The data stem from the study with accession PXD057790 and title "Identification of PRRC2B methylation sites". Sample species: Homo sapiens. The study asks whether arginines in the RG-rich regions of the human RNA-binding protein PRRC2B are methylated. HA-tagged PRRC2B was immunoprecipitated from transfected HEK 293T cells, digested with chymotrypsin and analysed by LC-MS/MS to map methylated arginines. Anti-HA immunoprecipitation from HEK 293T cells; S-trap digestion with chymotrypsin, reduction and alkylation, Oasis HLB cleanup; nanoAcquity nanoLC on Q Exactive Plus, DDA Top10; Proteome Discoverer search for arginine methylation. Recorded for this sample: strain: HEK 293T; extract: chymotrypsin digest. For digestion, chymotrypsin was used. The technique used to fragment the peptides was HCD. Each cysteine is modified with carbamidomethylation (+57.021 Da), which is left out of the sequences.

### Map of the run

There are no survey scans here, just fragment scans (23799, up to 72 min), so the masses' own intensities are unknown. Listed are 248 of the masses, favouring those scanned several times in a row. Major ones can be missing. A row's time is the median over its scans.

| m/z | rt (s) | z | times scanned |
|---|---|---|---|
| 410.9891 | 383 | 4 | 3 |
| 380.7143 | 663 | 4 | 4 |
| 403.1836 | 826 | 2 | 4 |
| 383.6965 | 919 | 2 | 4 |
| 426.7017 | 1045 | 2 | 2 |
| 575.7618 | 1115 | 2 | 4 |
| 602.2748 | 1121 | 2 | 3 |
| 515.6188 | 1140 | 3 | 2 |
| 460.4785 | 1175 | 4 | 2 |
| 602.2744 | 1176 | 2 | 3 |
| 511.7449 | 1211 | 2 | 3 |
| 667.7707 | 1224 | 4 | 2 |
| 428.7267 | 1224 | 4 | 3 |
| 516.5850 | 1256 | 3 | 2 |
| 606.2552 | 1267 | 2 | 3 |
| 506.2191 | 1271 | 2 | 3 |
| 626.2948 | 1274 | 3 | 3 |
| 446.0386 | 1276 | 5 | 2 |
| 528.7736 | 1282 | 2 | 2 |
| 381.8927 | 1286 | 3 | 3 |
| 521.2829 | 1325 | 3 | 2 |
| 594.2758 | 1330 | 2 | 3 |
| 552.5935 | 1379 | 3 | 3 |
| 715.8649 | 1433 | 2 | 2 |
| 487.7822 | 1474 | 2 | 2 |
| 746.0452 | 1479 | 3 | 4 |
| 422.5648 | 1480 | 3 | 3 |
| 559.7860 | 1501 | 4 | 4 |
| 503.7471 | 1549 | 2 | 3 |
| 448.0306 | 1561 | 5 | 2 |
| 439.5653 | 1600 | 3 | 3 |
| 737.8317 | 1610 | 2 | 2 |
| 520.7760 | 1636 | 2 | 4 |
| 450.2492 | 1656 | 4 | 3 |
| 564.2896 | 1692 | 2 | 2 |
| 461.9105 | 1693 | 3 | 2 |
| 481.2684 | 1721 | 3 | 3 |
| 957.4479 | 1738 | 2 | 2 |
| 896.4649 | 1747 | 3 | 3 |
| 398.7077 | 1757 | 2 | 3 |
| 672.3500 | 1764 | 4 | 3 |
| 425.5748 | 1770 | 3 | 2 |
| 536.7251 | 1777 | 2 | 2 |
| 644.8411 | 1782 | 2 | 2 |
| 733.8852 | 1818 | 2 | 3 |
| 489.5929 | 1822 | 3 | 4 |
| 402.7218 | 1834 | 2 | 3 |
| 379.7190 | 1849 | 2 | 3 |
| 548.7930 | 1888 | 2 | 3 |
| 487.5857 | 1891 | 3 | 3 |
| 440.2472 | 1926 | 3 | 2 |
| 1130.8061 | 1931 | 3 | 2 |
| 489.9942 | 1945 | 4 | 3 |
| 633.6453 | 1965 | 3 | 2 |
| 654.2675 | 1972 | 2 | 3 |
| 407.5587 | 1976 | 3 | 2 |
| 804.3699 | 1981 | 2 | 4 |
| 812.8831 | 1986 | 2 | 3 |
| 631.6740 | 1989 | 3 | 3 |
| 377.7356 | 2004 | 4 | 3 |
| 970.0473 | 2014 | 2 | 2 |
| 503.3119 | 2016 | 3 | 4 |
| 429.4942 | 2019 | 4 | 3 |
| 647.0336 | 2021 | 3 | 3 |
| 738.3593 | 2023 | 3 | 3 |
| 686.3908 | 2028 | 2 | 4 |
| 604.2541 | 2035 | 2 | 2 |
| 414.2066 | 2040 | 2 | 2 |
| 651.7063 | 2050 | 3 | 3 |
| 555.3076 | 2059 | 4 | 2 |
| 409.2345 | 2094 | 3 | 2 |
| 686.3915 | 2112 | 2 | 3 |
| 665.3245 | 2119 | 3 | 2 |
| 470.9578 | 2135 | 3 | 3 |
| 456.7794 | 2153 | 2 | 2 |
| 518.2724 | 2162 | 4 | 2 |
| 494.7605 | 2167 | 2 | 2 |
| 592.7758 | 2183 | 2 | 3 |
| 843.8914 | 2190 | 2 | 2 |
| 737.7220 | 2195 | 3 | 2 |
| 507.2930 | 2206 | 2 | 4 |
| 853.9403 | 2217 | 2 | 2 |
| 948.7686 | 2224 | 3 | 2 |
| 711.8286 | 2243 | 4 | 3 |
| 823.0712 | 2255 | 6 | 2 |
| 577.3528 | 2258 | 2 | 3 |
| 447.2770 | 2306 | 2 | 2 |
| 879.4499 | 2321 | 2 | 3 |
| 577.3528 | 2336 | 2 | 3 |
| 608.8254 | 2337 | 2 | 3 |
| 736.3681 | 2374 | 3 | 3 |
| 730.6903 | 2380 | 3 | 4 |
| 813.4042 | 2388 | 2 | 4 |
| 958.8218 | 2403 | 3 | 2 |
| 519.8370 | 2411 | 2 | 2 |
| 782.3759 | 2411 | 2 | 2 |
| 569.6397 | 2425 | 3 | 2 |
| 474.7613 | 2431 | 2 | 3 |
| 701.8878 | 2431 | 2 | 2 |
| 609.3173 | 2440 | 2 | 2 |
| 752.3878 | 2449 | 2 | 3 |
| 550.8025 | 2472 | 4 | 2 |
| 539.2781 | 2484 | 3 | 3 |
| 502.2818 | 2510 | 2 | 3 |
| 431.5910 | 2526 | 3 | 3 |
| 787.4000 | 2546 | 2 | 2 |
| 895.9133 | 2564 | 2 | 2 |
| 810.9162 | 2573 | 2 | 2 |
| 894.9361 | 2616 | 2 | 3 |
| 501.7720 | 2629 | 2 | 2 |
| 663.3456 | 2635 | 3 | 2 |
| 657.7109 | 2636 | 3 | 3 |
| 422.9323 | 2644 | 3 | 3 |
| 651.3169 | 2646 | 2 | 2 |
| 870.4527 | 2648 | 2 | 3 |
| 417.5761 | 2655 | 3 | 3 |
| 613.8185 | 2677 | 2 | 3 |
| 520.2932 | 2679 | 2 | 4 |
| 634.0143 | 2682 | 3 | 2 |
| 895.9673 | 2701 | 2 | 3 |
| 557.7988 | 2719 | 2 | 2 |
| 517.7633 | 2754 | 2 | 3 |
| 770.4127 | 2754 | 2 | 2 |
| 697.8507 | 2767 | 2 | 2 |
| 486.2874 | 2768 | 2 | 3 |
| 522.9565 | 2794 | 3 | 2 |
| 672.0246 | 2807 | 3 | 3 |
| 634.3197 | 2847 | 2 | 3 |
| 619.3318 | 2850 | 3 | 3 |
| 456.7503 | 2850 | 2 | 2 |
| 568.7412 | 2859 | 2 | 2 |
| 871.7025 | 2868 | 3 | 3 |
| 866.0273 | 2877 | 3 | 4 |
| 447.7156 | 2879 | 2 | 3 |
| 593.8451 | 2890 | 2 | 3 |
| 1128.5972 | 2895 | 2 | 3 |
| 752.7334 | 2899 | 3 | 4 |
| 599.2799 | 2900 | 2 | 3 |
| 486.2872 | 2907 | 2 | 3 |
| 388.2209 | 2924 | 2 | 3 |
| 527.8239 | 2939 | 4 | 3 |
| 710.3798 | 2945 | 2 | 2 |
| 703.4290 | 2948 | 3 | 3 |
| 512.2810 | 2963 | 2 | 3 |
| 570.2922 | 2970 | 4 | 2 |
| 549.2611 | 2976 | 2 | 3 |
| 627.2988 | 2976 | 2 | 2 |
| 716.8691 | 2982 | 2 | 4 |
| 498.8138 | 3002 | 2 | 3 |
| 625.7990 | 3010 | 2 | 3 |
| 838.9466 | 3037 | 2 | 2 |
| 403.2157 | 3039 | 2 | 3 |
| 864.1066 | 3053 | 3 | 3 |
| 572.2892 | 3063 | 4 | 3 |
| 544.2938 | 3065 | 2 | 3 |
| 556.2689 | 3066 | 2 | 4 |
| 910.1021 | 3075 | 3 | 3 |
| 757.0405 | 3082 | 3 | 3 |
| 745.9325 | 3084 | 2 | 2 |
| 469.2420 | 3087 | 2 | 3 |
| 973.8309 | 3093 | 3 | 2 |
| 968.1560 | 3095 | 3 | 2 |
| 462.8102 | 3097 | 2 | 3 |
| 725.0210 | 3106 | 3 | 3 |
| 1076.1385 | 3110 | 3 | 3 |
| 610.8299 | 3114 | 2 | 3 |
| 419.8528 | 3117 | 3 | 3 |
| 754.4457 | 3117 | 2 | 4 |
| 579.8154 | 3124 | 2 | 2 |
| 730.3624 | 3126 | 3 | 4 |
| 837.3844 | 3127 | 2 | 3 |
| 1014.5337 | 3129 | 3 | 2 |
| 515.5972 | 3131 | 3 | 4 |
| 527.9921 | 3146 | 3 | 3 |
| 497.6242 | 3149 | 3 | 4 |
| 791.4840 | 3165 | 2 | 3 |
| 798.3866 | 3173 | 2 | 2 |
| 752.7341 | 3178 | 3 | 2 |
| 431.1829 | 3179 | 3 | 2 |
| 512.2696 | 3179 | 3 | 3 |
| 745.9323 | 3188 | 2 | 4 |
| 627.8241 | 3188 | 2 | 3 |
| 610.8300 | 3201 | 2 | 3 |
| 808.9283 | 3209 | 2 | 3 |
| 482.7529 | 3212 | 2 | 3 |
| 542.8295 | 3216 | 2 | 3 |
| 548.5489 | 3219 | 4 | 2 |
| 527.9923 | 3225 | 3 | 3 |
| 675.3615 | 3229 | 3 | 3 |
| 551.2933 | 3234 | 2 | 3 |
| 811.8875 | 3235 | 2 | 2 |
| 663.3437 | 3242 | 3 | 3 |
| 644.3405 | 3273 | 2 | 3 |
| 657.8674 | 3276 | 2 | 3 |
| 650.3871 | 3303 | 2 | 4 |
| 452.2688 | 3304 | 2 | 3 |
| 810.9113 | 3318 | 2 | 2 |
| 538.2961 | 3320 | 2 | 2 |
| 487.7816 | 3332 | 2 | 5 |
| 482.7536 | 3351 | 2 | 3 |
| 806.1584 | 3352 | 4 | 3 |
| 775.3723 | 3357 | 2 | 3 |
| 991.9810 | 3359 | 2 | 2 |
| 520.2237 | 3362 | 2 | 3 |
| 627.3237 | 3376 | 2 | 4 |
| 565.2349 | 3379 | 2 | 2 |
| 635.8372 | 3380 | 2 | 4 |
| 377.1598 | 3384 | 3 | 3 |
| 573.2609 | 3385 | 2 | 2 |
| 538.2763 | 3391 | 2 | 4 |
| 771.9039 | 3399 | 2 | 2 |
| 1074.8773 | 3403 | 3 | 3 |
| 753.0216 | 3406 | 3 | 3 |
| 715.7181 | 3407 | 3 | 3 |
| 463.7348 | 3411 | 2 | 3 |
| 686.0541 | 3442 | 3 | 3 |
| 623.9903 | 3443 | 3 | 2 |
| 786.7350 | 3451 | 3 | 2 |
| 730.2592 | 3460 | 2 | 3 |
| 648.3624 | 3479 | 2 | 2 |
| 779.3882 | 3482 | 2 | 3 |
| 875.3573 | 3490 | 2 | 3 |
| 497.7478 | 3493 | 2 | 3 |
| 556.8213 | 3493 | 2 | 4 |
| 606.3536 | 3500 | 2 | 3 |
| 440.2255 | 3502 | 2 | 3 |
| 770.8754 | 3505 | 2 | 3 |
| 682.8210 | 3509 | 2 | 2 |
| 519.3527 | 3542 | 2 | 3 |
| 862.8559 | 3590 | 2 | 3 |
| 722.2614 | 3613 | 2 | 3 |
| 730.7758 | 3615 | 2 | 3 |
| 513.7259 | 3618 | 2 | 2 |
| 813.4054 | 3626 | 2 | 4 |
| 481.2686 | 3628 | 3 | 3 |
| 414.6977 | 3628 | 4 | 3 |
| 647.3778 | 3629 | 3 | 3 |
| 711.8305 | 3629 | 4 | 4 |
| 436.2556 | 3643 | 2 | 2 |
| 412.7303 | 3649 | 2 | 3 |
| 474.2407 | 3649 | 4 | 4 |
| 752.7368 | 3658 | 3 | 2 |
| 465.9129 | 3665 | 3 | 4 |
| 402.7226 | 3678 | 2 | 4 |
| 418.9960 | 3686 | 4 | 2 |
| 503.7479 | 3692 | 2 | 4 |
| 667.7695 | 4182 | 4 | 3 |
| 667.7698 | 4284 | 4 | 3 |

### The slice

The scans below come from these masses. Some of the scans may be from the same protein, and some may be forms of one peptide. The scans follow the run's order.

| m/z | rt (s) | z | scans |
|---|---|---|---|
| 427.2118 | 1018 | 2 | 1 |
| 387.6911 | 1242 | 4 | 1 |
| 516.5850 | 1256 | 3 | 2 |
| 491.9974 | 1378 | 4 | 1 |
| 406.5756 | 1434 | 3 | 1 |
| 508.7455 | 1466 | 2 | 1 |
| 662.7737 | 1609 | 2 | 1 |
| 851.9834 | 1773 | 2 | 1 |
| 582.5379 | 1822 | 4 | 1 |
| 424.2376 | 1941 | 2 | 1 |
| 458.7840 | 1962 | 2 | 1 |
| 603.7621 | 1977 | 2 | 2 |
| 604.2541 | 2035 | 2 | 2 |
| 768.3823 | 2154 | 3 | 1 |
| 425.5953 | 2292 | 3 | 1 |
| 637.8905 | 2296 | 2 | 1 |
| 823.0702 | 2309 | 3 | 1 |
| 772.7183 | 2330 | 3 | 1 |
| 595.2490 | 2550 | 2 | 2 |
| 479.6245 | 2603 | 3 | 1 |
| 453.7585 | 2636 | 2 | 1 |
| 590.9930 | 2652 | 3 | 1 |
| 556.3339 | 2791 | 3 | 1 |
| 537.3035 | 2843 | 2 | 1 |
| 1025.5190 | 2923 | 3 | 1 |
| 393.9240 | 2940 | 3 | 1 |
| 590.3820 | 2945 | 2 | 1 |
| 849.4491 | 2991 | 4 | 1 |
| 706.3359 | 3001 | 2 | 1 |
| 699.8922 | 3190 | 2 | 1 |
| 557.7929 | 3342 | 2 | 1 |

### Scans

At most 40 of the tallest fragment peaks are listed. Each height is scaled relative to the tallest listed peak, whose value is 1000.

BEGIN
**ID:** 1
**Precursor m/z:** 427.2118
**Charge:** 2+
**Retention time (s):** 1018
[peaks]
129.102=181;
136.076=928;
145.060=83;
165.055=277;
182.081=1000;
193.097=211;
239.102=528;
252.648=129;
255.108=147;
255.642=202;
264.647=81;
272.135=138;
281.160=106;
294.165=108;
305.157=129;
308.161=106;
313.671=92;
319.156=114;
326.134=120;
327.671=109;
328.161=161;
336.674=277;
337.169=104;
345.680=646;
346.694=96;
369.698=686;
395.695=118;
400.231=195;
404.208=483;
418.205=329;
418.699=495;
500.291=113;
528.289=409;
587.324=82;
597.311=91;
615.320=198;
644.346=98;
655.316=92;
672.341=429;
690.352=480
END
Likeliest peptide: DRKQSGY (0.99)
Protein: Large ribosomal subunit protein eL42 (RPL36A, P83881) (or a close relative)
Explained peaks: [(182.081, "y1"), (239.102, "y2"), (326.134, "y3"), (369.698, "y6++"), (272.135, "b2"), (400.231, "b3"), (528.289, "b4"), (264.647, "b4++"), (615.320, "b5"), (308.161, "b5++"), (672.341, "b6"), (336.674, "b6++"), (255.108, "b2-NH3"), (255.642, "b4-H2O++"), (597.311, "b5-H2O"), (655.316, "b6-NH3"), (327.671, "b6-H2O++"), (328.161, "b6-NH3++"), (500.291, "a4"), (587.324, "a5"), (644.346, "a6"), (418.205, "prec-H2O++"), (418.699, "prec-NH3++"), (145.060, "internal SG"), (136.076, "immonium Y")]

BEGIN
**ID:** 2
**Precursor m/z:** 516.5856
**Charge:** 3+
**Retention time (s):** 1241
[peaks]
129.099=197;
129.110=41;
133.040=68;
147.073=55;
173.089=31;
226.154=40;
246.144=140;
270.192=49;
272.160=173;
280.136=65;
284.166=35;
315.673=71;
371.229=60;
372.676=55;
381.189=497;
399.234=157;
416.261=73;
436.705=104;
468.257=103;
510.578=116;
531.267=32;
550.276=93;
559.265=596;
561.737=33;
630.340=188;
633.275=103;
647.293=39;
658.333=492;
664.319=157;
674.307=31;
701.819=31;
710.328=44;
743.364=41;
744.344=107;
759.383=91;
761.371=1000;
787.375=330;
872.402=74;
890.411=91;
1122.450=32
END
Likeliest peptide: RLECVEPNCRSK (0.99)
Protein: Large ribosomal subunit protein eL42 (RPL36A, P83881) (or a close relative)
Explained peaks: [(550.276, "y4"), (664.319, "y5"), (761.371, "y6"), (381.189, "y6++"), (890.411, "y7"), (270.192, "b2"), (399.234, "b3"), (559.265, "b4"), (280.136, "b4++"), (658.333, "b5"), (787.375, "b6"), (647.293, "y5-NH3"), (743.364, "y6-H2O"), (744.344, "y6-NH3"), (372.676, "y6-NH3++"), (872.402, "y7-H2O"), (436.705, "y7-H2O++"), (531.267, "a4"), (630.340, "a5"), (759.383, "a6"), (510.578, "prec-H2O+++")]

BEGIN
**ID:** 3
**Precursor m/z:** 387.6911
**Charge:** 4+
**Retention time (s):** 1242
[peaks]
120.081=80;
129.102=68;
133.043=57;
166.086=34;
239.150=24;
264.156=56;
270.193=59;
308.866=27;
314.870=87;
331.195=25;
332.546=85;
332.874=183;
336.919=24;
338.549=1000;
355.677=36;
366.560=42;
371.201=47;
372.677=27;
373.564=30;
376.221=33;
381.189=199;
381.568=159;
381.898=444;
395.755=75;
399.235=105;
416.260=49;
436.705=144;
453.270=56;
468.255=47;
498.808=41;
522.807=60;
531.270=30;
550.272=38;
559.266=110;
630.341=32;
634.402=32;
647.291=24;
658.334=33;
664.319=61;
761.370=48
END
The same neutral mass as scan 2, in a different charge state and at about the same time. Recurring here: that scan's b2, b3, b4, b5, y4, y5, y6 and y6++.
Likeliest peptide: RLECVEPNCRSK (0.99)
Protein: Large ribosomal subunit protein eL42 (RPL36A, P83881) (or a close relative)
Explained peaks: [(550.272, "y4"), (664.319, "y5"), (761.370, "y6"), (381.189, "y6++"), (270.193, "b2"), (399.235, "b3"), (559.266, "b4"), (658.334, "b5"), (129.102, "y1-H2O"), (647.291, "y5-NH3"), (372.677, "y6-NH3++"), (436.705, "y7-H2O++"), (531.270, "a4"), (630.341, "a5"), (133.043, "immonium C(cam)")]

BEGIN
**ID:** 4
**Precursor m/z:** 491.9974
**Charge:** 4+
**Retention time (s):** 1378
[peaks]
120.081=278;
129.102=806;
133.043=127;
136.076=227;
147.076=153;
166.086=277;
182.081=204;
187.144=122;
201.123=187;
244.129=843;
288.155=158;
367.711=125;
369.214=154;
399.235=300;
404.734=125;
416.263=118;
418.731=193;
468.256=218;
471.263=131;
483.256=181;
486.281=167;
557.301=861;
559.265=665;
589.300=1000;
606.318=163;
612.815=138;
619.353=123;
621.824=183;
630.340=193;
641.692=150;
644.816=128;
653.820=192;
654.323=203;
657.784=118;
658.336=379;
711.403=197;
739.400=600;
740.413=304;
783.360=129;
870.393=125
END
Likeliest peptide: RLECVEPNCRSKRM[+15.9949]L isolated at M+1 (0.90)
Protein: Large ribosomal subunit protein eL42 (RPL36A, P83881) (or a close relative)
Explained peaks: [(589.300, "y9++"), (653.820, "y10++"), (399.235, "b3"), (559.265, "b4"), (658.336, "b5"), (557.301, "y9-CH4SO++"), (621.824, "y10-CH4SO++"), (644.816, "y10-H2O++"), (630.340, "a5"), (133.043, "immonium C(cam)"), (654.323, "y10++ isotope")]

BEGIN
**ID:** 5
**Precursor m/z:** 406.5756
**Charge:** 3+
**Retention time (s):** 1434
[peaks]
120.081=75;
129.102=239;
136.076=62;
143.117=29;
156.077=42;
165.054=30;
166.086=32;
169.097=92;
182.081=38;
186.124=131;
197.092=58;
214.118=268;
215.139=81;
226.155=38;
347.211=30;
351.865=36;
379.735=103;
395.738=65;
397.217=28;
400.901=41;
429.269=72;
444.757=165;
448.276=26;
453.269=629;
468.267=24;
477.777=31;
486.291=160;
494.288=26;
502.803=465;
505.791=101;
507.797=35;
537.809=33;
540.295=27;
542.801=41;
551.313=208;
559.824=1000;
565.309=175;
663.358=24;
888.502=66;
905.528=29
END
Likeliest peptide: VNVPKTRRTF (0.90)
Protein: Large ribosomal subunit protein eL42 (RPL36A, P83881) (or a close relative)
Explained peaks: [(166.086, "y1"), (905.528, "y7"), (453.269, "y7++"), (502.803, "y8++"), (559.824, "y9++"), (214.118, "b2"), (663.358, "y5-NH3"), (395.738, "y6-H2O++"), (888.502, "y7-NH3"), (444.757, "y7-NH3++"), (494.288, "y8-NH3++"), (551.313, "y9-NH3++"), (197.092, "b2-NH3"), (186.124, "a2"), (400.901, "prec-NH3+++"), (226.155, "internal PK"), (120.081, "immonium F")]

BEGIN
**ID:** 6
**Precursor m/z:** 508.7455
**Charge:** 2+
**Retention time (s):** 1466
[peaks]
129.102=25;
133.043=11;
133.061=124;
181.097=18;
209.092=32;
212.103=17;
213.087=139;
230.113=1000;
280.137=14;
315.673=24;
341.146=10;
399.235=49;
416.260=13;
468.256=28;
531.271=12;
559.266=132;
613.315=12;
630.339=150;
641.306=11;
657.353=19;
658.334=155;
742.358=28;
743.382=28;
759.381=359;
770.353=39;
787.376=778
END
Compared with scan 2, this peptide measures about 531.26 Da lighter. Shared peaks include scan 2's b3, b4, b4++, b5 and b6. Moved by the same mass: that scan's y5 to 133.061 (y1 here), y6 to 230.113 (y2 here).
Likeliest peptide: RLECVEPN (0.99)
Protein: Large ribosomal subunit protein eL42 (RPL36A, P83881) (or a close relative)
Explained peaks: [(133.061, "y1"), (230.113, "y2"), (399.235, "b3"), (559.266, "b4"), (280.137, "b4++"), (658.334, "b5"), (787.376, "b6"), (212.103, "y2-H2O"), (213.087, "y2-NH3"), (341.146, "y3-H2O"), (641.306, "b5-NH3"), (770.353, "b6-NH3"), (531.271, "a4"), (630.339, "a5"), (759.381, "a6"), (133.043, "immonium C(cam)")]

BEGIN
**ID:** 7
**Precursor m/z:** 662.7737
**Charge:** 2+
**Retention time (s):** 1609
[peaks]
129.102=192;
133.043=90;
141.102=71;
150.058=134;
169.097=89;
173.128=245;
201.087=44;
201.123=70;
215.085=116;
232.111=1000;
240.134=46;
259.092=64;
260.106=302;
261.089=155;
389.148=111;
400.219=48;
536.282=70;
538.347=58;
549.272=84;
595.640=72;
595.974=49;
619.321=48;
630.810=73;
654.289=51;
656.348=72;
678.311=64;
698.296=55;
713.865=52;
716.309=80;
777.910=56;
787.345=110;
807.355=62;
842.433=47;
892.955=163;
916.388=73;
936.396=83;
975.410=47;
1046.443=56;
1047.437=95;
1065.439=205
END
Likeliest peptide: CVEEEEKAAEM (0.99)
Protein: General transcription factor II-I (GTF2I, P78347)
Explained peaks: [(150.058, "y1"), (549.272, "y5"), (678.311, "y6"), (807.355, "y7"), (936.396, "y8"), (1065.439, "y9"), (260.106, "b2"), (389.148, "b3"), (975.410, "b8"), (1046.443, "b9"), (261.089, "y2-H2O"), (1047.437, "y9-H2O"), (133.043, "a1"), (232.111, "a2"), (201.087, "internal AE"), (259.092, "internal EE"), (400.219, "internal EKAA")]

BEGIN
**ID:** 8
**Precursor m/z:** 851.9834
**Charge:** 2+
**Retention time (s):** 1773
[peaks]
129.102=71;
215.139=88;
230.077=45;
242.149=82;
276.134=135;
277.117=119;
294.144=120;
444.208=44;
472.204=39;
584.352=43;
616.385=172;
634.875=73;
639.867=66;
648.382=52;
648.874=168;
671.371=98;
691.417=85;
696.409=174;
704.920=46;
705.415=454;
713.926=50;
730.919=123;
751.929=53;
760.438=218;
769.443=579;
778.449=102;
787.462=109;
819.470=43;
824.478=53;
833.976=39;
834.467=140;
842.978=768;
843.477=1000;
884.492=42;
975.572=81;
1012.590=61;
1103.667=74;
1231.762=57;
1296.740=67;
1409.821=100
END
Likeliest peptide: ELGGDKKRKGQVIQF (0.99)
Protein: Large ribosomal subunit protein eL42 (RPL36A, P83881) (or a close relative)
Explained peaks: [(294.144, "y2"), (819.470, "y7"), (975.572, "y8"), (1103.667, "y9"), (1231.762, "y10"), (616.385, "y10++"), (730.919, "y13++"), (787.462, "y14++"), (472.204, "b5"), (884.492, "b8"), (1012.590, "b9"), (1296.740, "b12"), (648.874, "b12++"), (1409.821, "b13"), (705.415, "b13++"), (769.443, "b14++"), (276.134, "y2-H2O"), (277.117, "y2-NH3"), (639.867, "b12-H2O++"), (696.409, "b13-H2O++"), (760.438, "b14-H2O++"), (215.139, "a2"), (444.208, "a5"), (842.978, "prec-H2O++"), (843.477, "prec-NH3++"), (230.077, "internal GGD"), (242.149, "internal IQ")]

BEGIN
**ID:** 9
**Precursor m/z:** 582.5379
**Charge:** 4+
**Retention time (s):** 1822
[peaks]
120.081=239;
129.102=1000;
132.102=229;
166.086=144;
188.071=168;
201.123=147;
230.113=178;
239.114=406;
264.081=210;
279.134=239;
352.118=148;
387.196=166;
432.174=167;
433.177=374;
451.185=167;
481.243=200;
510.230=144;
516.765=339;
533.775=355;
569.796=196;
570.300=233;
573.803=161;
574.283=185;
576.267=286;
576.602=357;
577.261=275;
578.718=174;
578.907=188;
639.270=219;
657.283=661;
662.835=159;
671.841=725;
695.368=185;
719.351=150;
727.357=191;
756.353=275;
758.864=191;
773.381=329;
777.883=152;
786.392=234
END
Likeliest peptide: THSTTEVTQPRTNTPVKEDW (0.90)
Protein: General transcription factor II-I (GTF2I, P78347)
Explained peaks: [(577.261, "y4"), (773.381, "y6"), (387.196, "y6++"), (671.841, "y11++"), (786.392, "y13++"), (239.114, "b2"), (657.283, "b6"), (756.353, "b7"), (727.357, "b13++"), (777.883, "b14++"), (662.835, "y11-H2O++"), (510.230, "b5-H2O"), (639.270, "b6-H2O"), (570.300, "internal PRTNT")]

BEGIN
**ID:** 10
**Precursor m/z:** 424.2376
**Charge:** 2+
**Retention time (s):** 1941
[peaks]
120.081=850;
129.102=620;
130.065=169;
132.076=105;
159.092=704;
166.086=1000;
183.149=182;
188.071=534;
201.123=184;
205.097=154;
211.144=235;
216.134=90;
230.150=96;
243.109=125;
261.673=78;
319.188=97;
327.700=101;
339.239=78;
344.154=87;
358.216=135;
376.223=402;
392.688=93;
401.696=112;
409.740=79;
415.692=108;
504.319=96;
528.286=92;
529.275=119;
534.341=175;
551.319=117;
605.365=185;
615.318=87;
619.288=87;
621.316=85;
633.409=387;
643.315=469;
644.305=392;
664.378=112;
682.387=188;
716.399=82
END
Likeliest peptide: GGQTKPIF (0.99)
Protein: Large ribosomal subunit protein eL42 (RPL36A, P83881) (or a close relative)
Explained peaks: [(166.086, "y1"), (376.223, "y3"), (504.319, "y4"), (605.365, "y5"), (243.109, "b3"), (344.154, "b4"), (682.387, "b7"), (716.399, "y6-NH3"), (664.378, "b7-H2O"), (339.239, "internal KPI"), (120.081, "immonium F")]

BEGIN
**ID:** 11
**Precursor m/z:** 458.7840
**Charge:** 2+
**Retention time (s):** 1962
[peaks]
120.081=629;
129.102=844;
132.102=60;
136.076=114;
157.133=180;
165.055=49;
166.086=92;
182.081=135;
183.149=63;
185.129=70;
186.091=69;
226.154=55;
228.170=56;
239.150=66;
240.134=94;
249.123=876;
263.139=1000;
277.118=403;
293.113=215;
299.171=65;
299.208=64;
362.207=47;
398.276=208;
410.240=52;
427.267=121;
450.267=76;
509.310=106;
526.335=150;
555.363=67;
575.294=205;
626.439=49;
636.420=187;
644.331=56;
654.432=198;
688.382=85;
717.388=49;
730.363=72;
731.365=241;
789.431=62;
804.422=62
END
Likeliest peptide: KQAVKVPF (0.99)
Protein: General transcription factor II-I (GTF2I, P78347)
Explained peaks: [(166.086, "y1"), (263.139, "y2"), (362.207, "y3"), (427.267, "b4"), (555.363, "b5"), (654.432, "b6"), (239.150, "b2-H2O"), (240.134, "b2-NH3"), (410.240, "b4-NH3"), (636.420, "b6-H2O"), (626.439, "a6"), (450.267, "prec-NH3++"), (299.171, "internal QAV"), (299.208, "internal AVK"), (398.276, "internal AVKV"), (120.081, "immonium F")]

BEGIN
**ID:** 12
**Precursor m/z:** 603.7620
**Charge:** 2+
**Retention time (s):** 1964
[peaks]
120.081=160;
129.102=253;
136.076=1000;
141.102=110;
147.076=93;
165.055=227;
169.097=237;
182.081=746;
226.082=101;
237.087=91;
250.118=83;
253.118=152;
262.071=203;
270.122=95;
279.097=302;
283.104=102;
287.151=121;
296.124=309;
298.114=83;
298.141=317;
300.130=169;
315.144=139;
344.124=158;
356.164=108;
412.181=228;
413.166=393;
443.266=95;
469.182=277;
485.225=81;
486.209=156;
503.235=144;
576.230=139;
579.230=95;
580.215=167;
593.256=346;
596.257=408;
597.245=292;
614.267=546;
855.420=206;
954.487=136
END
Likeliest peptide: QWNGQPAENY (0.99)
Explained peaks: [(182.081, "y1"), (296.124, "y2"), (593.256, "y5"), (315.144, "b2"), (486.209, "b4"), (614.267, "b5"), (279.097, "y2-NH3"), (576.230, "y5-NH3"), (298.114, "b2-NH3"), (469.182, "b4-NH3"), (596.257, "b5-H2O"), (597.245, "b5-NH3"), (287.151, "a2"), (141.102, "internal PA-CO"), (169.097, "internal PA"), (298.141, "internal PAE"), (300.130, "internal NGQ"), (412.181, "internal PAEN"), (136.076, "immonium Y")]

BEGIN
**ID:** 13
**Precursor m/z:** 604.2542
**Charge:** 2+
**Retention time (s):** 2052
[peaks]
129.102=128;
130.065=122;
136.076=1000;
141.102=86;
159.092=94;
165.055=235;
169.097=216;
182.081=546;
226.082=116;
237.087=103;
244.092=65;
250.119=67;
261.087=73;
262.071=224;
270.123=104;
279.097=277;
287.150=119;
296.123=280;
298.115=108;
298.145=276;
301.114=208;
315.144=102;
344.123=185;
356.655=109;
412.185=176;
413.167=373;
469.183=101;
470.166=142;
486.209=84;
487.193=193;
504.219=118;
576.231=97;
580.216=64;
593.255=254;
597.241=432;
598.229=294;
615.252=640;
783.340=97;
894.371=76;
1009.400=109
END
Against scan 12, the neutral mass is about 0.98 Da heavier. The peaks in common include scan 12's b2, y1, y2 and y5. Shifted by that mass: that scan's b4 to 487.193, b5 to 615.252.
Likeliest peptide: QWN[+0.9840]GQPAENY (0.98)
Explained peaks: [(182.081, "y1"), (296.123, "y2"), (593.255, "y5"), (315.144, "b2"), (487.193, "b4"), (615.252, "b5"), (783.340, "b7"), (279.097, "y2-NH3"), (576.231, "y5-NH3"), (298.115, "b2-NH3"), (469.183, "b4-H2O"), (470.166, "b4-NH3"), (597.241, "b5-H2O"), (598.229, "b5-NH3"), (894.371, "b8-H2O"), (1009.400, "b9-NH3"), (287.150, "a2"), (141.102, "internal PA-CO"), (169.097, "internal PA"), (226.082, "internal EN-H2O"), (244.092, "internal EN"), (301.114, "internal N[+0.9840]GQ"), (412.185, "internal PAEN"), (136.076, "immonium Y"), (159.092, "immonium W")]

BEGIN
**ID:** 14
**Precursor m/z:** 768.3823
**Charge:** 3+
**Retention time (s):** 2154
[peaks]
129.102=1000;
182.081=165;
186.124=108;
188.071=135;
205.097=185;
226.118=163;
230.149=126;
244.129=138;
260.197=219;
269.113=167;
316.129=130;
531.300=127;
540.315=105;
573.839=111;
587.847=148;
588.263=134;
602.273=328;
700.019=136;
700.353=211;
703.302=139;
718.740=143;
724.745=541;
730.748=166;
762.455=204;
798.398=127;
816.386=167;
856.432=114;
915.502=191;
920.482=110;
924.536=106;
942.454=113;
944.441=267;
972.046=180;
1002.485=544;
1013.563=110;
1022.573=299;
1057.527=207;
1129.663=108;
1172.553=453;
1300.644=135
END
Likeliest peptide: NSTREDLQLDKPASGVKEEW isolated at M+1 (0.99)
Protein: General transcription factor II-I (GTF2I, P78347)
Explained peaks: [(205.097, "y1"), (1002.485, "y9"), (703.302, "b6"), (816.386, "b7"), (944.441, "b8"), (1057.527, "b9"), (1172.553, "b10"), (1300.644, "b11"), (856.432, "b16++"), (920.482, "b17++"), (316.129, "y2-H2O"), (226.118, "internal SGV-H2O"), (244.129, "internal SGV"), (540.315, "internal PASGVK")]

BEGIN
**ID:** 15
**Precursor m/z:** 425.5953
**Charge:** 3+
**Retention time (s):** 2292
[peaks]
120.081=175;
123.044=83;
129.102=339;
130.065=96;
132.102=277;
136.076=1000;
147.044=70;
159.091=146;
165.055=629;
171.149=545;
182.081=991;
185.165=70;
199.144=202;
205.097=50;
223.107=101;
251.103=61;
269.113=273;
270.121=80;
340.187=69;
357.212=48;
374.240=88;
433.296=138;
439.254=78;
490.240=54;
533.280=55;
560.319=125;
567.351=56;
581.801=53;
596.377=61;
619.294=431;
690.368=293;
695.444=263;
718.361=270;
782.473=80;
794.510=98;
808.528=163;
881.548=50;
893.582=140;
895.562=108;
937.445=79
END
Likeliest peptide: VVKKPELVISY (0.99)
Protein: General transcription factor II-I (GTF2I, P78347)
Explained peaks: [(182.081, "y1"), (269.113, "y2"), (199.144, "b2"), (794.510, "b7"), (893.582, "b8"), (251.103, "y2-H2O"), (171.149, "a2"), (340.187, "internal PEL"), (439.254, "internal PELV"), (136.076, "immonium Y")]

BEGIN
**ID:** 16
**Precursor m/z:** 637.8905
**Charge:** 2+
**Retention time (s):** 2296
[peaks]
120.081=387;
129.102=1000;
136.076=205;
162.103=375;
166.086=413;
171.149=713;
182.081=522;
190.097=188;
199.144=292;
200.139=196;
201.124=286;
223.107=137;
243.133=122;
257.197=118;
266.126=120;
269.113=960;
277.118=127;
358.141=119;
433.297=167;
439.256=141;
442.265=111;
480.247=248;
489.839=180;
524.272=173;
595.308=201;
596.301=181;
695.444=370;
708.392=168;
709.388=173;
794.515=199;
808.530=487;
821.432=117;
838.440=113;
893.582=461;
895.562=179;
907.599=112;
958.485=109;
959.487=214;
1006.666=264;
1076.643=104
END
Same neutral mass as scan 15, at another charge and at about the same time. Shared peaks include scan 15's b2, b7, b8, y1 and y2.
Likeliest peptide: VVKKPELVISY (0.99)
Protein: General transcription factor II-I (GTF2I, P78347)
Explained peaks: [(182.081, "y1"), (269.113, "y2"), (1076.643, "y9"), (199.144, "b2"), (794.515, "b7"), (893.582, "b8"), (1006.666, "b9"), (171.149, "a2"), (439.256, "internal PELV"), (136.076, "immonium Y")]
Probably mixed in: KKLQEESDLELAKETF, charge 3, m/z 636.67; its peaks: y1 166.086, b2 257.197, y4 524.272, y5 595.308, y6 708.392, b8 958.485

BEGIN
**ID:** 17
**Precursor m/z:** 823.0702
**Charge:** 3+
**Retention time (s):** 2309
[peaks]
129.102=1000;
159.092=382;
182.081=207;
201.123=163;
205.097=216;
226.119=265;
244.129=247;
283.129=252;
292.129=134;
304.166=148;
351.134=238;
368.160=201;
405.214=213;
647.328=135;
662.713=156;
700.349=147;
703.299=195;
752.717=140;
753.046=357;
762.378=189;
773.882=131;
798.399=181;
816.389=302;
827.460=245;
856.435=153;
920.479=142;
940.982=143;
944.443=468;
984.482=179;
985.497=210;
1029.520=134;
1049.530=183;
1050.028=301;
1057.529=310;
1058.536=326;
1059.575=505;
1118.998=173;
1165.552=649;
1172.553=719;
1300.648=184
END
Likeliest peptide: NSTREDLQLDKPASGVKEEWY isolated at M+2 (0.99)
Protein: General transcription factor II-I (GTF2I, P78347)
Explained peaks: [(182.081, "y1"), (368.160, "y2"), (1165.552, "y10"), (647.328, "y11++"), (703.299, "b6"), (816.389, "b7"), (944.443, "b8"), (1057.529, "b9"), (1172.553, "b10"), (1300.648, "b11"), (856.435, "b16++"), (920.479, "b17++"), (1049.530, "b19++"), (244.129, "internal DK"), (159.092, "immonium W"), (1050.028, "b19++ isotope"), (1058.536, "b9 isotope")]

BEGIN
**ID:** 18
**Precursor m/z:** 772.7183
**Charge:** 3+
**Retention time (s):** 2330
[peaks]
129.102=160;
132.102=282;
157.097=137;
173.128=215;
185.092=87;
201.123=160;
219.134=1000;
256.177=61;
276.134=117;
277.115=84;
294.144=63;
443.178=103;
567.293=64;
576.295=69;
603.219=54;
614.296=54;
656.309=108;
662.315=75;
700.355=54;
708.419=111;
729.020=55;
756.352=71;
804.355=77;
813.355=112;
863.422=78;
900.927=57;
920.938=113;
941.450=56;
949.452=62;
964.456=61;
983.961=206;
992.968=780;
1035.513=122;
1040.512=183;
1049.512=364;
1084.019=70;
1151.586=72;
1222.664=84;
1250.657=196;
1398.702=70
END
Likeliest peptide: SPGGSCGPIKVKTEPTEDSGISL (0.99)
Protein: General transcription factor II-I (GTF2I, P78347)
Explained peaks: [(132.102, "y1"), (219.134, "y2"), (185.092, "b2"), (603.219, "b7"), (813.355, "b9"), (941.450, "b10"), (1040.512, "b11"), (1398.702, "b14"), (863.422, "b17++"), (920.938, "b18++"), (964.456, "b19++"), (992.968, "b20++"), (1049.512, "b21++"), (201.123, "y2-H2O"), (1151.586, "b12-NH3"), (576.295, "b12-NH3++"), (983.961, "b20-H2O++"), (1084.019, "b22-H2O++"), (157.097, "a2"), (443.178, "internal PTED")]

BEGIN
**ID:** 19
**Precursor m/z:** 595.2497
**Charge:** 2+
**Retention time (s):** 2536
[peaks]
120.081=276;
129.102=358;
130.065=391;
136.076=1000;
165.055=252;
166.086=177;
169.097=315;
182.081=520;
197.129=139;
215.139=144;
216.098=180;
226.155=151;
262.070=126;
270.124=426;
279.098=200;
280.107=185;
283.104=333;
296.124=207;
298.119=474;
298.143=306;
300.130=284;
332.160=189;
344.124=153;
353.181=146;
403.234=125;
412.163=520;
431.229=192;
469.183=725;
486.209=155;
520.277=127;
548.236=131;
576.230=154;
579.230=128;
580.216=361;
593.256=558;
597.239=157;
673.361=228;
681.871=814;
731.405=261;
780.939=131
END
Relative to scan 12, this peptide measures about 17.02 Da lighter. Shared peaks include scan 12's y1, y2 and y5. Moved by the same mass: that scan's b2 to 298.119, b4 to 469.183, b5 to 597.239.
Likeliest peptide: [-17.0265]-QWNGQPAENY (0.99)
Explained peaks: [(182.081, "y1"), (296.124, "y2"), (593.256, "y5"), (298.119, "b2"), (412.163, "b3"), (469.183, "b4"), (597.239, "b5"), (279.098, "y2-NH3"), (576.230, "y5-NH3"), (280.107, "b2-H2O"), (579.230, "b5-H2O"), (580.216, "b5-NH3"), (270.124, "a2"), (169.097, "internal PA"), (300.130, "internal NGQ"), (486.209, "internal WNGQ"), (136.076, "immonium Y")]

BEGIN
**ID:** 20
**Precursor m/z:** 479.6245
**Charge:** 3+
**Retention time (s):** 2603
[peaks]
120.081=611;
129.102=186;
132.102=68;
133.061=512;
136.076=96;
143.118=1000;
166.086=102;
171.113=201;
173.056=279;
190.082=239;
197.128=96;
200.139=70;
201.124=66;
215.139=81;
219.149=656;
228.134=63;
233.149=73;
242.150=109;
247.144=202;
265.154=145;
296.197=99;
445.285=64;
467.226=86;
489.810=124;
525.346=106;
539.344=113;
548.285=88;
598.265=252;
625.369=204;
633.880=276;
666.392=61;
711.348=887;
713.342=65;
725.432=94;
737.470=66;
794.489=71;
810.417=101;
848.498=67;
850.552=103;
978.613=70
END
Likeliest peptide: GIPRLEKIIQVGN (0.90)
Protein: General transcription factor II-I (GTF2I, P78347)
Explained peaks: [(133.061, "y1"), (190.082, "y2"), (633.880, "y11++"), (171.113, "b2"), (666.392, "b6"), (794.489, "b7"), (173.056, "y2-NH3"), (625.369, "y11-NH3++"), (445.285, "b8-H2O++"), (143.118, "a2"), (737.470, "internal PRLEKI")]

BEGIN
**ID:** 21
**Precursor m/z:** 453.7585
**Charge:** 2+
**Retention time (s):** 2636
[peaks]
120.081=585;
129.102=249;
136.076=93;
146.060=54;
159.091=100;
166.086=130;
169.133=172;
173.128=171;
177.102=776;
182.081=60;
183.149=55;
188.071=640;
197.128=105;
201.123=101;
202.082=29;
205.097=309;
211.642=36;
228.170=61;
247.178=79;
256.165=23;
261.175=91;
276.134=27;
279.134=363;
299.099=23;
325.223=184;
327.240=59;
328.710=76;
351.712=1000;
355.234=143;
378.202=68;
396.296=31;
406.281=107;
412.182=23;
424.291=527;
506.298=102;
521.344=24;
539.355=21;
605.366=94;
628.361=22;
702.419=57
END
Likeliest peptide: GFPVKVPY (0.99)
Protein: General transcription factor II-I (GTF2I, P78347)
Explained peaks: [(182.081, "y1"), (279.134, "y2"), (378.202, "y3"), (506.298, "y4"), (605.366, "y5"), (702.419, "y6"), (351.712, "y6++"), (205.097, "b2"), (177.102, "a2"), (169.133, "internal PV-CO"), (197.128, "internal PV"), (228.170, "internal VK"), (325.223, "internal PVK"), (327.240, "internal VKV"), (424.291, "internal PVKV"), (521.344, "internal PVKVP"), (120.081, "immonium F"), (136.076, "immonium Y")]

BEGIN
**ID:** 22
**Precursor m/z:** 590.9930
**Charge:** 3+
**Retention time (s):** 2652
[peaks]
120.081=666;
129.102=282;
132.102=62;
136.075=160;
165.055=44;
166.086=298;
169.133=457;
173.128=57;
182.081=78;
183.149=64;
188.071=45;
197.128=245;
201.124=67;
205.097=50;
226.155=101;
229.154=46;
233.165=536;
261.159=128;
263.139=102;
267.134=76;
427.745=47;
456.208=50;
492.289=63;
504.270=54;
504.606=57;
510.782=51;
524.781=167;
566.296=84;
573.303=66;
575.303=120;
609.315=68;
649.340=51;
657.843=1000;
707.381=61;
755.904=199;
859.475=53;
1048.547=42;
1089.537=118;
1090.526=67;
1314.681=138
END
Likeliest peptide: LFPVPKDDSHRVITF (0.90)
Protein: U3 small nucleolar ribonucleoprotein protein IMP4 (IMP4, Q96G21)
Explained peaks: [(166.086, "y1"), (267.134, "y2"), (859.475, "y7"), (1089.537, "y9"), (609.315, "y10++"), (1314.681, "y11"), (657.843, "y11++"), (707.381, "y12++"), (755.904, "y13++"), (504.270, "y13+++"), (261.159, "b2"), (233.165, "a2"), (169.133, "internal PV-CO"), (197.128, "internal PV"), (226.155, "internal PK"), (456.208, "internal PKDD"), (120.081, "immonium F"), (504.606, "y13+++ isotope")]

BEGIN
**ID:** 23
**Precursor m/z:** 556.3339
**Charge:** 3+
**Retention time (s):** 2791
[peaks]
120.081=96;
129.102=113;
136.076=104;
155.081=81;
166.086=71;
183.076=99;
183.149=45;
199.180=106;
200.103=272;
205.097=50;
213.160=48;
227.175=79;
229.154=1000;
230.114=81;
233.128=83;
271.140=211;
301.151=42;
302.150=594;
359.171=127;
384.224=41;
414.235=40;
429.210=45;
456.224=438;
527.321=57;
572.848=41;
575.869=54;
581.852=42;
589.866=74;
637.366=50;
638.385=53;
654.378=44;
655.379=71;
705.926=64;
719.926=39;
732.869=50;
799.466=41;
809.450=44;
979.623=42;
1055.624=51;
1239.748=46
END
Likeliest peptide: AQAIKAKGPVTIPYPL (0.90)
Protein: General transcription factor II-I (GTF2I, P78347)
Explained peaks: [(229.154, "y2"), (200.103, "b2"), (271.140, "b3"), (384.224, "b4"), (589.866, "b12++"), (719.926, "b14++"), (183.076, "b2-NH3"), (155.081, "internal GP"), (136.076, "immonium Y")]

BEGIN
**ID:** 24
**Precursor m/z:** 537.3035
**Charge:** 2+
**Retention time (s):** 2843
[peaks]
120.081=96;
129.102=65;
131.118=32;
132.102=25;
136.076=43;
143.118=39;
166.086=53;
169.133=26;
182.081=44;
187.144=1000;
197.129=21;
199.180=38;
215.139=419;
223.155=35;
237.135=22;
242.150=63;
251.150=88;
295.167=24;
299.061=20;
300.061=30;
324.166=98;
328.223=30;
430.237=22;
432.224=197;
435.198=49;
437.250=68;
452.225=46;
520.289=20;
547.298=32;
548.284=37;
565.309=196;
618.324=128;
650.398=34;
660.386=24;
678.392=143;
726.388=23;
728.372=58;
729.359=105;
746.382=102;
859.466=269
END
Likeliest peptide: TLLQSVHIY (0.99)
Protein: Small ribosomal subunit protein uS10m (MRPS10, P82664)
Explained peaks: [(182.081, "y1"), (295.167, "y2"), (432.224, "y3"), (618.324, "y5"), (746.382, "y6"), (859.466, "y7"), (430.237, "y7++"), (215.139, "b2"), (328.223, "b3"), (728.372, "y6-H2O"), (729.359, "y6-NH3"), (197.129, "b2-H2O"), (187.144, "a2"), (223.155, "internal HI-CO"), (237.135, "internal VH"), (242.150, "internal LQ"), (251.150, "internal HI"), (324.166, "internal SVH"), (437.250, "internal SVHI"), (452.225, "internal QSVH"), (136.076, "immonium Y")]

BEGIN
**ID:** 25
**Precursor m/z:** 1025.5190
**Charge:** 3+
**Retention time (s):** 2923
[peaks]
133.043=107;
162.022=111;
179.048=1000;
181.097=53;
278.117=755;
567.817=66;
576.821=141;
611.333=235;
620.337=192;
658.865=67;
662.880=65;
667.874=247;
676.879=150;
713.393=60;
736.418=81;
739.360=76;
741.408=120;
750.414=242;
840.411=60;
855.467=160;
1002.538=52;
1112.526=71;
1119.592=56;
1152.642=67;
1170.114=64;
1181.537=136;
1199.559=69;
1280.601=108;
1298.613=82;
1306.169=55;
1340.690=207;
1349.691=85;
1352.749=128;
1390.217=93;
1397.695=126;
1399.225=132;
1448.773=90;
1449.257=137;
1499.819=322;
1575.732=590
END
Likeliest peptide: not identified

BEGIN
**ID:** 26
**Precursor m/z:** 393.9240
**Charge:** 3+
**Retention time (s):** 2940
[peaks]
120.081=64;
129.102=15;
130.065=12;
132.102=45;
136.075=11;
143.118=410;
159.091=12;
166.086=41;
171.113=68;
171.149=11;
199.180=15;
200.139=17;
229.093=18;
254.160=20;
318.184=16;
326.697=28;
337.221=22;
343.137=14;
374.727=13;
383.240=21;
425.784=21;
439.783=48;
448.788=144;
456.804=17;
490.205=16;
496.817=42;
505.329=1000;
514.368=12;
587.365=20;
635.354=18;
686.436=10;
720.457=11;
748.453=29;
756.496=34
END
Likeliest peptide: GIPRLERILL (0.99)
Protein: General transcription factor II-I (GTF2I, P78347)
Explained peaks: [(132.102, "y1"), (514.368, "y4"), (756.496, "y6"), (456.804, "y7++"), (505.329, "y8++"), (337.221, "y8+++"), (171.113, "b2"), (496.817, "y8-NH3++"), (143.118, "a2"), (254.160, "internal PR")]

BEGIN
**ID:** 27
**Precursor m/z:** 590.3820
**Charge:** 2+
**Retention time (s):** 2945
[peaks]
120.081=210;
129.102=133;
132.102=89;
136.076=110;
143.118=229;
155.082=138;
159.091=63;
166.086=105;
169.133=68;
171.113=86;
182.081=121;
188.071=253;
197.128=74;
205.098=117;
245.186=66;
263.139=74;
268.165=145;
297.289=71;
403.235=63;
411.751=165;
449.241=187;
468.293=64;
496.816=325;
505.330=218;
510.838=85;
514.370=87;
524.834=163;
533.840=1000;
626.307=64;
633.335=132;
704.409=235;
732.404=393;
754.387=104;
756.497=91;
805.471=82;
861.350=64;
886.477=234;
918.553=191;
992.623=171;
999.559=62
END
The same neutral mass as scan 26, at another charge and at about the same time. The peaks in common include that scan's b2, y1, y4, y6 and y8++.
Likeliest peptide: GIPRLERILL (0.99)
Protein: General transcription factor II-I (GTF2I, P78347)
Explained peaks: [(132.102, "y1"), (245.186, "y2"), (514.370, "y4"), (756.497, "y6"), (505.330, "y8++"), (171.113, "b2"), (268.165, "b3"), (411.751, "b7++"), (468.293, "b8++"), (524.834, "b9++"), (992.623, "y8-NH3"), (496.816, "y8-NH3++"), (805.471, "b7-NH3"), (403.235, "b7-NH3++"), (918.553, "b8-NH3"), (143.118, "a2")]

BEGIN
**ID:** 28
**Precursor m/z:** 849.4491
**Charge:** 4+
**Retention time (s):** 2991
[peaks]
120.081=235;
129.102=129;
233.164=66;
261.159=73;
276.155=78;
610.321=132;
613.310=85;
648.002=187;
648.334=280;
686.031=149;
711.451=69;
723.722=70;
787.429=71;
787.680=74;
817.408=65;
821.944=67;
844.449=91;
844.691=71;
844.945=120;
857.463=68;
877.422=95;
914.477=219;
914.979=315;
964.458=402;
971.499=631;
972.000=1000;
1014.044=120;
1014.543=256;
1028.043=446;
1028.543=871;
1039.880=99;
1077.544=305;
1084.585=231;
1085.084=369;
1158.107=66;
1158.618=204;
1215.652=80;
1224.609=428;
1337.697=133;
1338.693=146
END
Likeliest peptide: not identified

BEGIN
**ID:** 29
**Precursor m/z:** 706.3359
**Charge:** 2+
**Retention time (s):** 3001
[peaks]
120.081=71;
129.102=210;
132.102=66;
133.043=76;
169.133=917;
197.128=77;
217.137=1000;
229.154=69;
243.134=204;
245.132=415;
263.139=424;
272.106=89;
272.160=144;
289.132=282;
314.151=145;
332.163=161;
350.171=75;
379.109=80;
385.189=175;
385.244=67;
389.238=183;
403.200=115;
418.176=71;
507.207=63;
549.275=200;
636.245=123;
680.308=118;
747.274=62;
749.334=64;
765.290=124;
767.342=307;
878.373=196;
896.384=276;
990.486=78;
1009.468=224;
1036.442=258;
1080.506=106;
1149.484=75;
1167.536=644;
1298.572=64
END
Likeliest peptide: LMSALESMCKEL (0.99)
Protein: General transcription factor II-I (GTF2I, P78347)
Explained peaks: [(132.102, "y1"), (389.238, "y3"), (680.308, "y5"), (767.342, "y6"), (896.384, "y7"), (1009.468, "y8"), (1080.506, "y9"), (1167.536, "y10"), (1298.572, "y11"), (245.132, "b2"), (332.163, "b3"), (403.200, "b4"), (243.134, "y2-H2O"), (749.334, "y6-H2O"), (878.373, "y7-H2O"), (314.151, "b3-H2O"), (385.189, "b4-H2O"), (217.137, "a2"), (272.160, "internal SAL"), (289.132, "internal CK"), (379.109, "internal SMC"), (418.176, "internal CKE"), (507.207, "internal SMCK"), (133.043, "immonium C(cam)")]

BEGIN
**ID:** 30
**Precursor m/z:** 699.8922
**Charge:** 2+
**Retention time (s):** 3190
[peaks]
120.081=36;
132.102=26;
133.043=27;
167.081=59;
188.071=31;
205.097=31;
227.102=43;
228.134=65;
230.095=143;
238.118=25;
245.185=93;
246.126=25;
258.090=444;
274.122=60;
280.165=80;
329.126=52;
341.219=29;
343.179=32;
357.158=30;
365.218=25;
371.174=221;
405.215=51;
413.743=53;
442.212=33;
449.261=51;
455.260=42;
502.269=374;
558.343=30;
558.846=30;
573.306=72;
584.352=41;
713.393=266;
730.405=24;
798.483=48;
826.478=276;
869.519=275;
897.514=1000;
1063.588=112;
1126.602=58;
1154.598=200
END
Likeliest peptide: RINSIEIAPCLL (0.99)
Protein: Large ribosomal subunit protein bL21m (MRPL21, Q7Z2W9)
Explained peaks: [(132.102, "y1"), (245.185, "y2"), (405.215, "y3"), (502.269, "y4"), (573.306, "y5"), (584.352, "b5"), (713.393, "b6"), (826.478, "b7"), (413.743, "b7++"), (897.514, "b8"), (449.261, "b8++"), (1154.598, "b10"), (798.483, "a7"), (869.519, "a8"), (1126.602, "a10"), (228.134, "internal IN"), (230.095, "internal PC-CO"), (246.126, "internal CL-CO"), (258.090, "internal PC"), (274.122, "internal CL"), (329.126, "internal APC"), (371.174, "internal PCL"), (442.212, "internal IAPC"), (133.043, "immonium C(cam)")]

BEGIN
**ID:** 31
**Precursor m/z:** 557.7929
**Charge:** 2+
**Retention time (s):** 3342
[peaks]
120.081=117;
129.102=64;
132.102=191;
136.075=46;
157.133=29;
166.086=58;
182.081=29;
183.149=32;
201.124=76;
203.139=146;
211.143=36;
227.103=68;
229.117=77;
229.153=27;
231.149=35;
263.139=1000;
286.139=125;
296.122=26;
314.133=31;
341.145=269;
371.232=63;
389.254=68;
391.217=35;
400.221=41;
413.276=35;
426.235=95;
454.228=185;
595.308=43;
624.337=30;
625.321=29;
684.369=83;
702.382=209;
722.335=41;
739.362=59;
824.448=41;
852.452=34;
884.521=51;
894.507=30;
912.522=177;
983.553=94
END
Likeliest peptide: VEGLPENIPF (0.98)
Protein: General transcription factor II-I (GTF2I, P78347)
Explained peaks: [(166.086, "y1"), (263.139, "y2"), (229.117, "b2"), (286.139, "b3"), (625.321, "b6"), (739.362, "b7"), (852.452, "b8"), (722.335, "b7-NH3"), (201.124, "a2"), (824.448, "a8"), (183.149, "internal LP-CO"), (211.143, "internal LP"), (227.103, "internal PE"), (341.145, "internal PEN"), (454.228, "internal LPEN"), (120.081, "immonium F")]

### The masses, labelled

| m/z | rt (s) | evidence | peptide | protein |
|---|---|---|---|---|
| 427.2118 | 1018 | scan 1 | DRKQSGY | RPL36A (or a close relative) |
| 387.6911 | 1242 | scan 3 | RLECVEPNCRSK | RPL36A (or a close relative) |
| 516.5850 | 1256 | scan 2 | RLECVEPNCRSK | RPL36A (or a close relative) |
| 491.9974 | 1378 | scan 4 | RLECVEPNCRSKRM[+15.9949]L isolated at M+1 | RPL36A (or a close relative) |
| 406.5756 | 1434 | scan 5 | VNVPKTRRTF | RPL36A (or a close relative) |
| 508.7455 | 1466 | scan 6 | RLECVEPN | RPL36A (or a close relative) |
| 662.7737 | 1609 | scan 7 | CVEEEEKAAEM | GTF2I |
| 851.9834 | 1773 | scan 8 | ELGGDKKRKGQVIQF | RPL36A (or a close relative) |
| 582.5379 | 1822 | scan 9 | THSTTEVTQPRTNTPVKEDW | GTF2I |
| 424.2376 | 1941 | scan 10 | GGQTKPIF | RPL36A (or a close relative) |
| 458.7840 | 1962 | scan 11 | KQAVKVPF | GTF2I |
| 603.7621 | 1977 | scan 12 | QWNGQPAENY | - |
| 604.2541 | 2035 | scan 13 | QWN[+0.9840]GQPAENY | - |
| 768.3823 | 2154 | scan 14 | NSTREDLQLDKPASGVKEEW isolated at M+1 | GTF2I |
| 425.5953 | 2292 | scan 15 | VVKKPELVISY | GTF2I |
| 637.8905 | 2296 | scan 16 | VVKKPELVISY | GTF2I |
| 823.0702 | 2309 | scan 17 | NSTREDLQLDKPASGVKEEWY isolated at M+2 | GTF2I |
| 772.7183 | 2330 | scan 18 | SPGGSCGPIKVKTEPTEDSGISL | GTF2I |
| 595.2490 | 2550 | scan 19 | [-17.0265]-QWNGQPAENY | - |
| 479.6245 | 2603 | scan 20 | GIPRLEKIIQVGN | GTF2I |
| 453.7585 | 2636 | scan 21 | GFPVKVPY | GTF2I |
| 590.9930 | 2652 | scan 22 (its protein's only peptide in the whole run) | LFPVPKDDSHRVITF | IMP4 (rests on one peptide) |
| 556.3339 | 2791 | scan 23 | AQAIKAKGPVTIPYPL | GTF2I |
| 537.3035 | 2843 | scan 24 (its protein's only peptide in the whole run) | TLLQSVHIY | MRPS10 (rests on one peptide) |
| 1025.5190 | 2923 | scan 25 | unknown | - |
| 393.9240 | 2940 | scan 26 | GIPRLERILL | GTF2I |
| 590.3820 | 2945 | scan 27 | GIPRLERILL | GTF2I |
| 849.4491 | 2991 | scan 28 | unknown | - |
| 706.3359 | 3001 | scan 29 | LMSALESMCKEL | GTF2I |
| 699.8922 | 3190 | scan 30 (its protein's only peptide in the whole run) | RINSIEIAPCLL | MRPL21 (rests on one peptide) |
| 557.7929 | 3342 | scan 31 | VEGLPENIPF | GTF2I |

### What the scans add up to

- Scans 1, 2, 3, 4, 5, 6, 8 and 10: 7 peptides of Large ribosomal subunit protein eL42 (RPL36A, P83881). These scans cover residues 2-11, 42-56, 69-83 and 92-106 of its 106 residues. Each could also come from a close relative.
- Scans 7, 9, 11, 14, 15, 16, 17, 18, 20, 21, 23, 26, 27, 29 and 31: 13 peptides of General transcription factor II-I (GTF2I, P78347). These scans cover residues 26-37, 80-90, 210-232, 374-389, 415-424, 440-460, 504-513, 520-532, 545-564, 642-652, 752-759 and 887-894 of its 998 residues.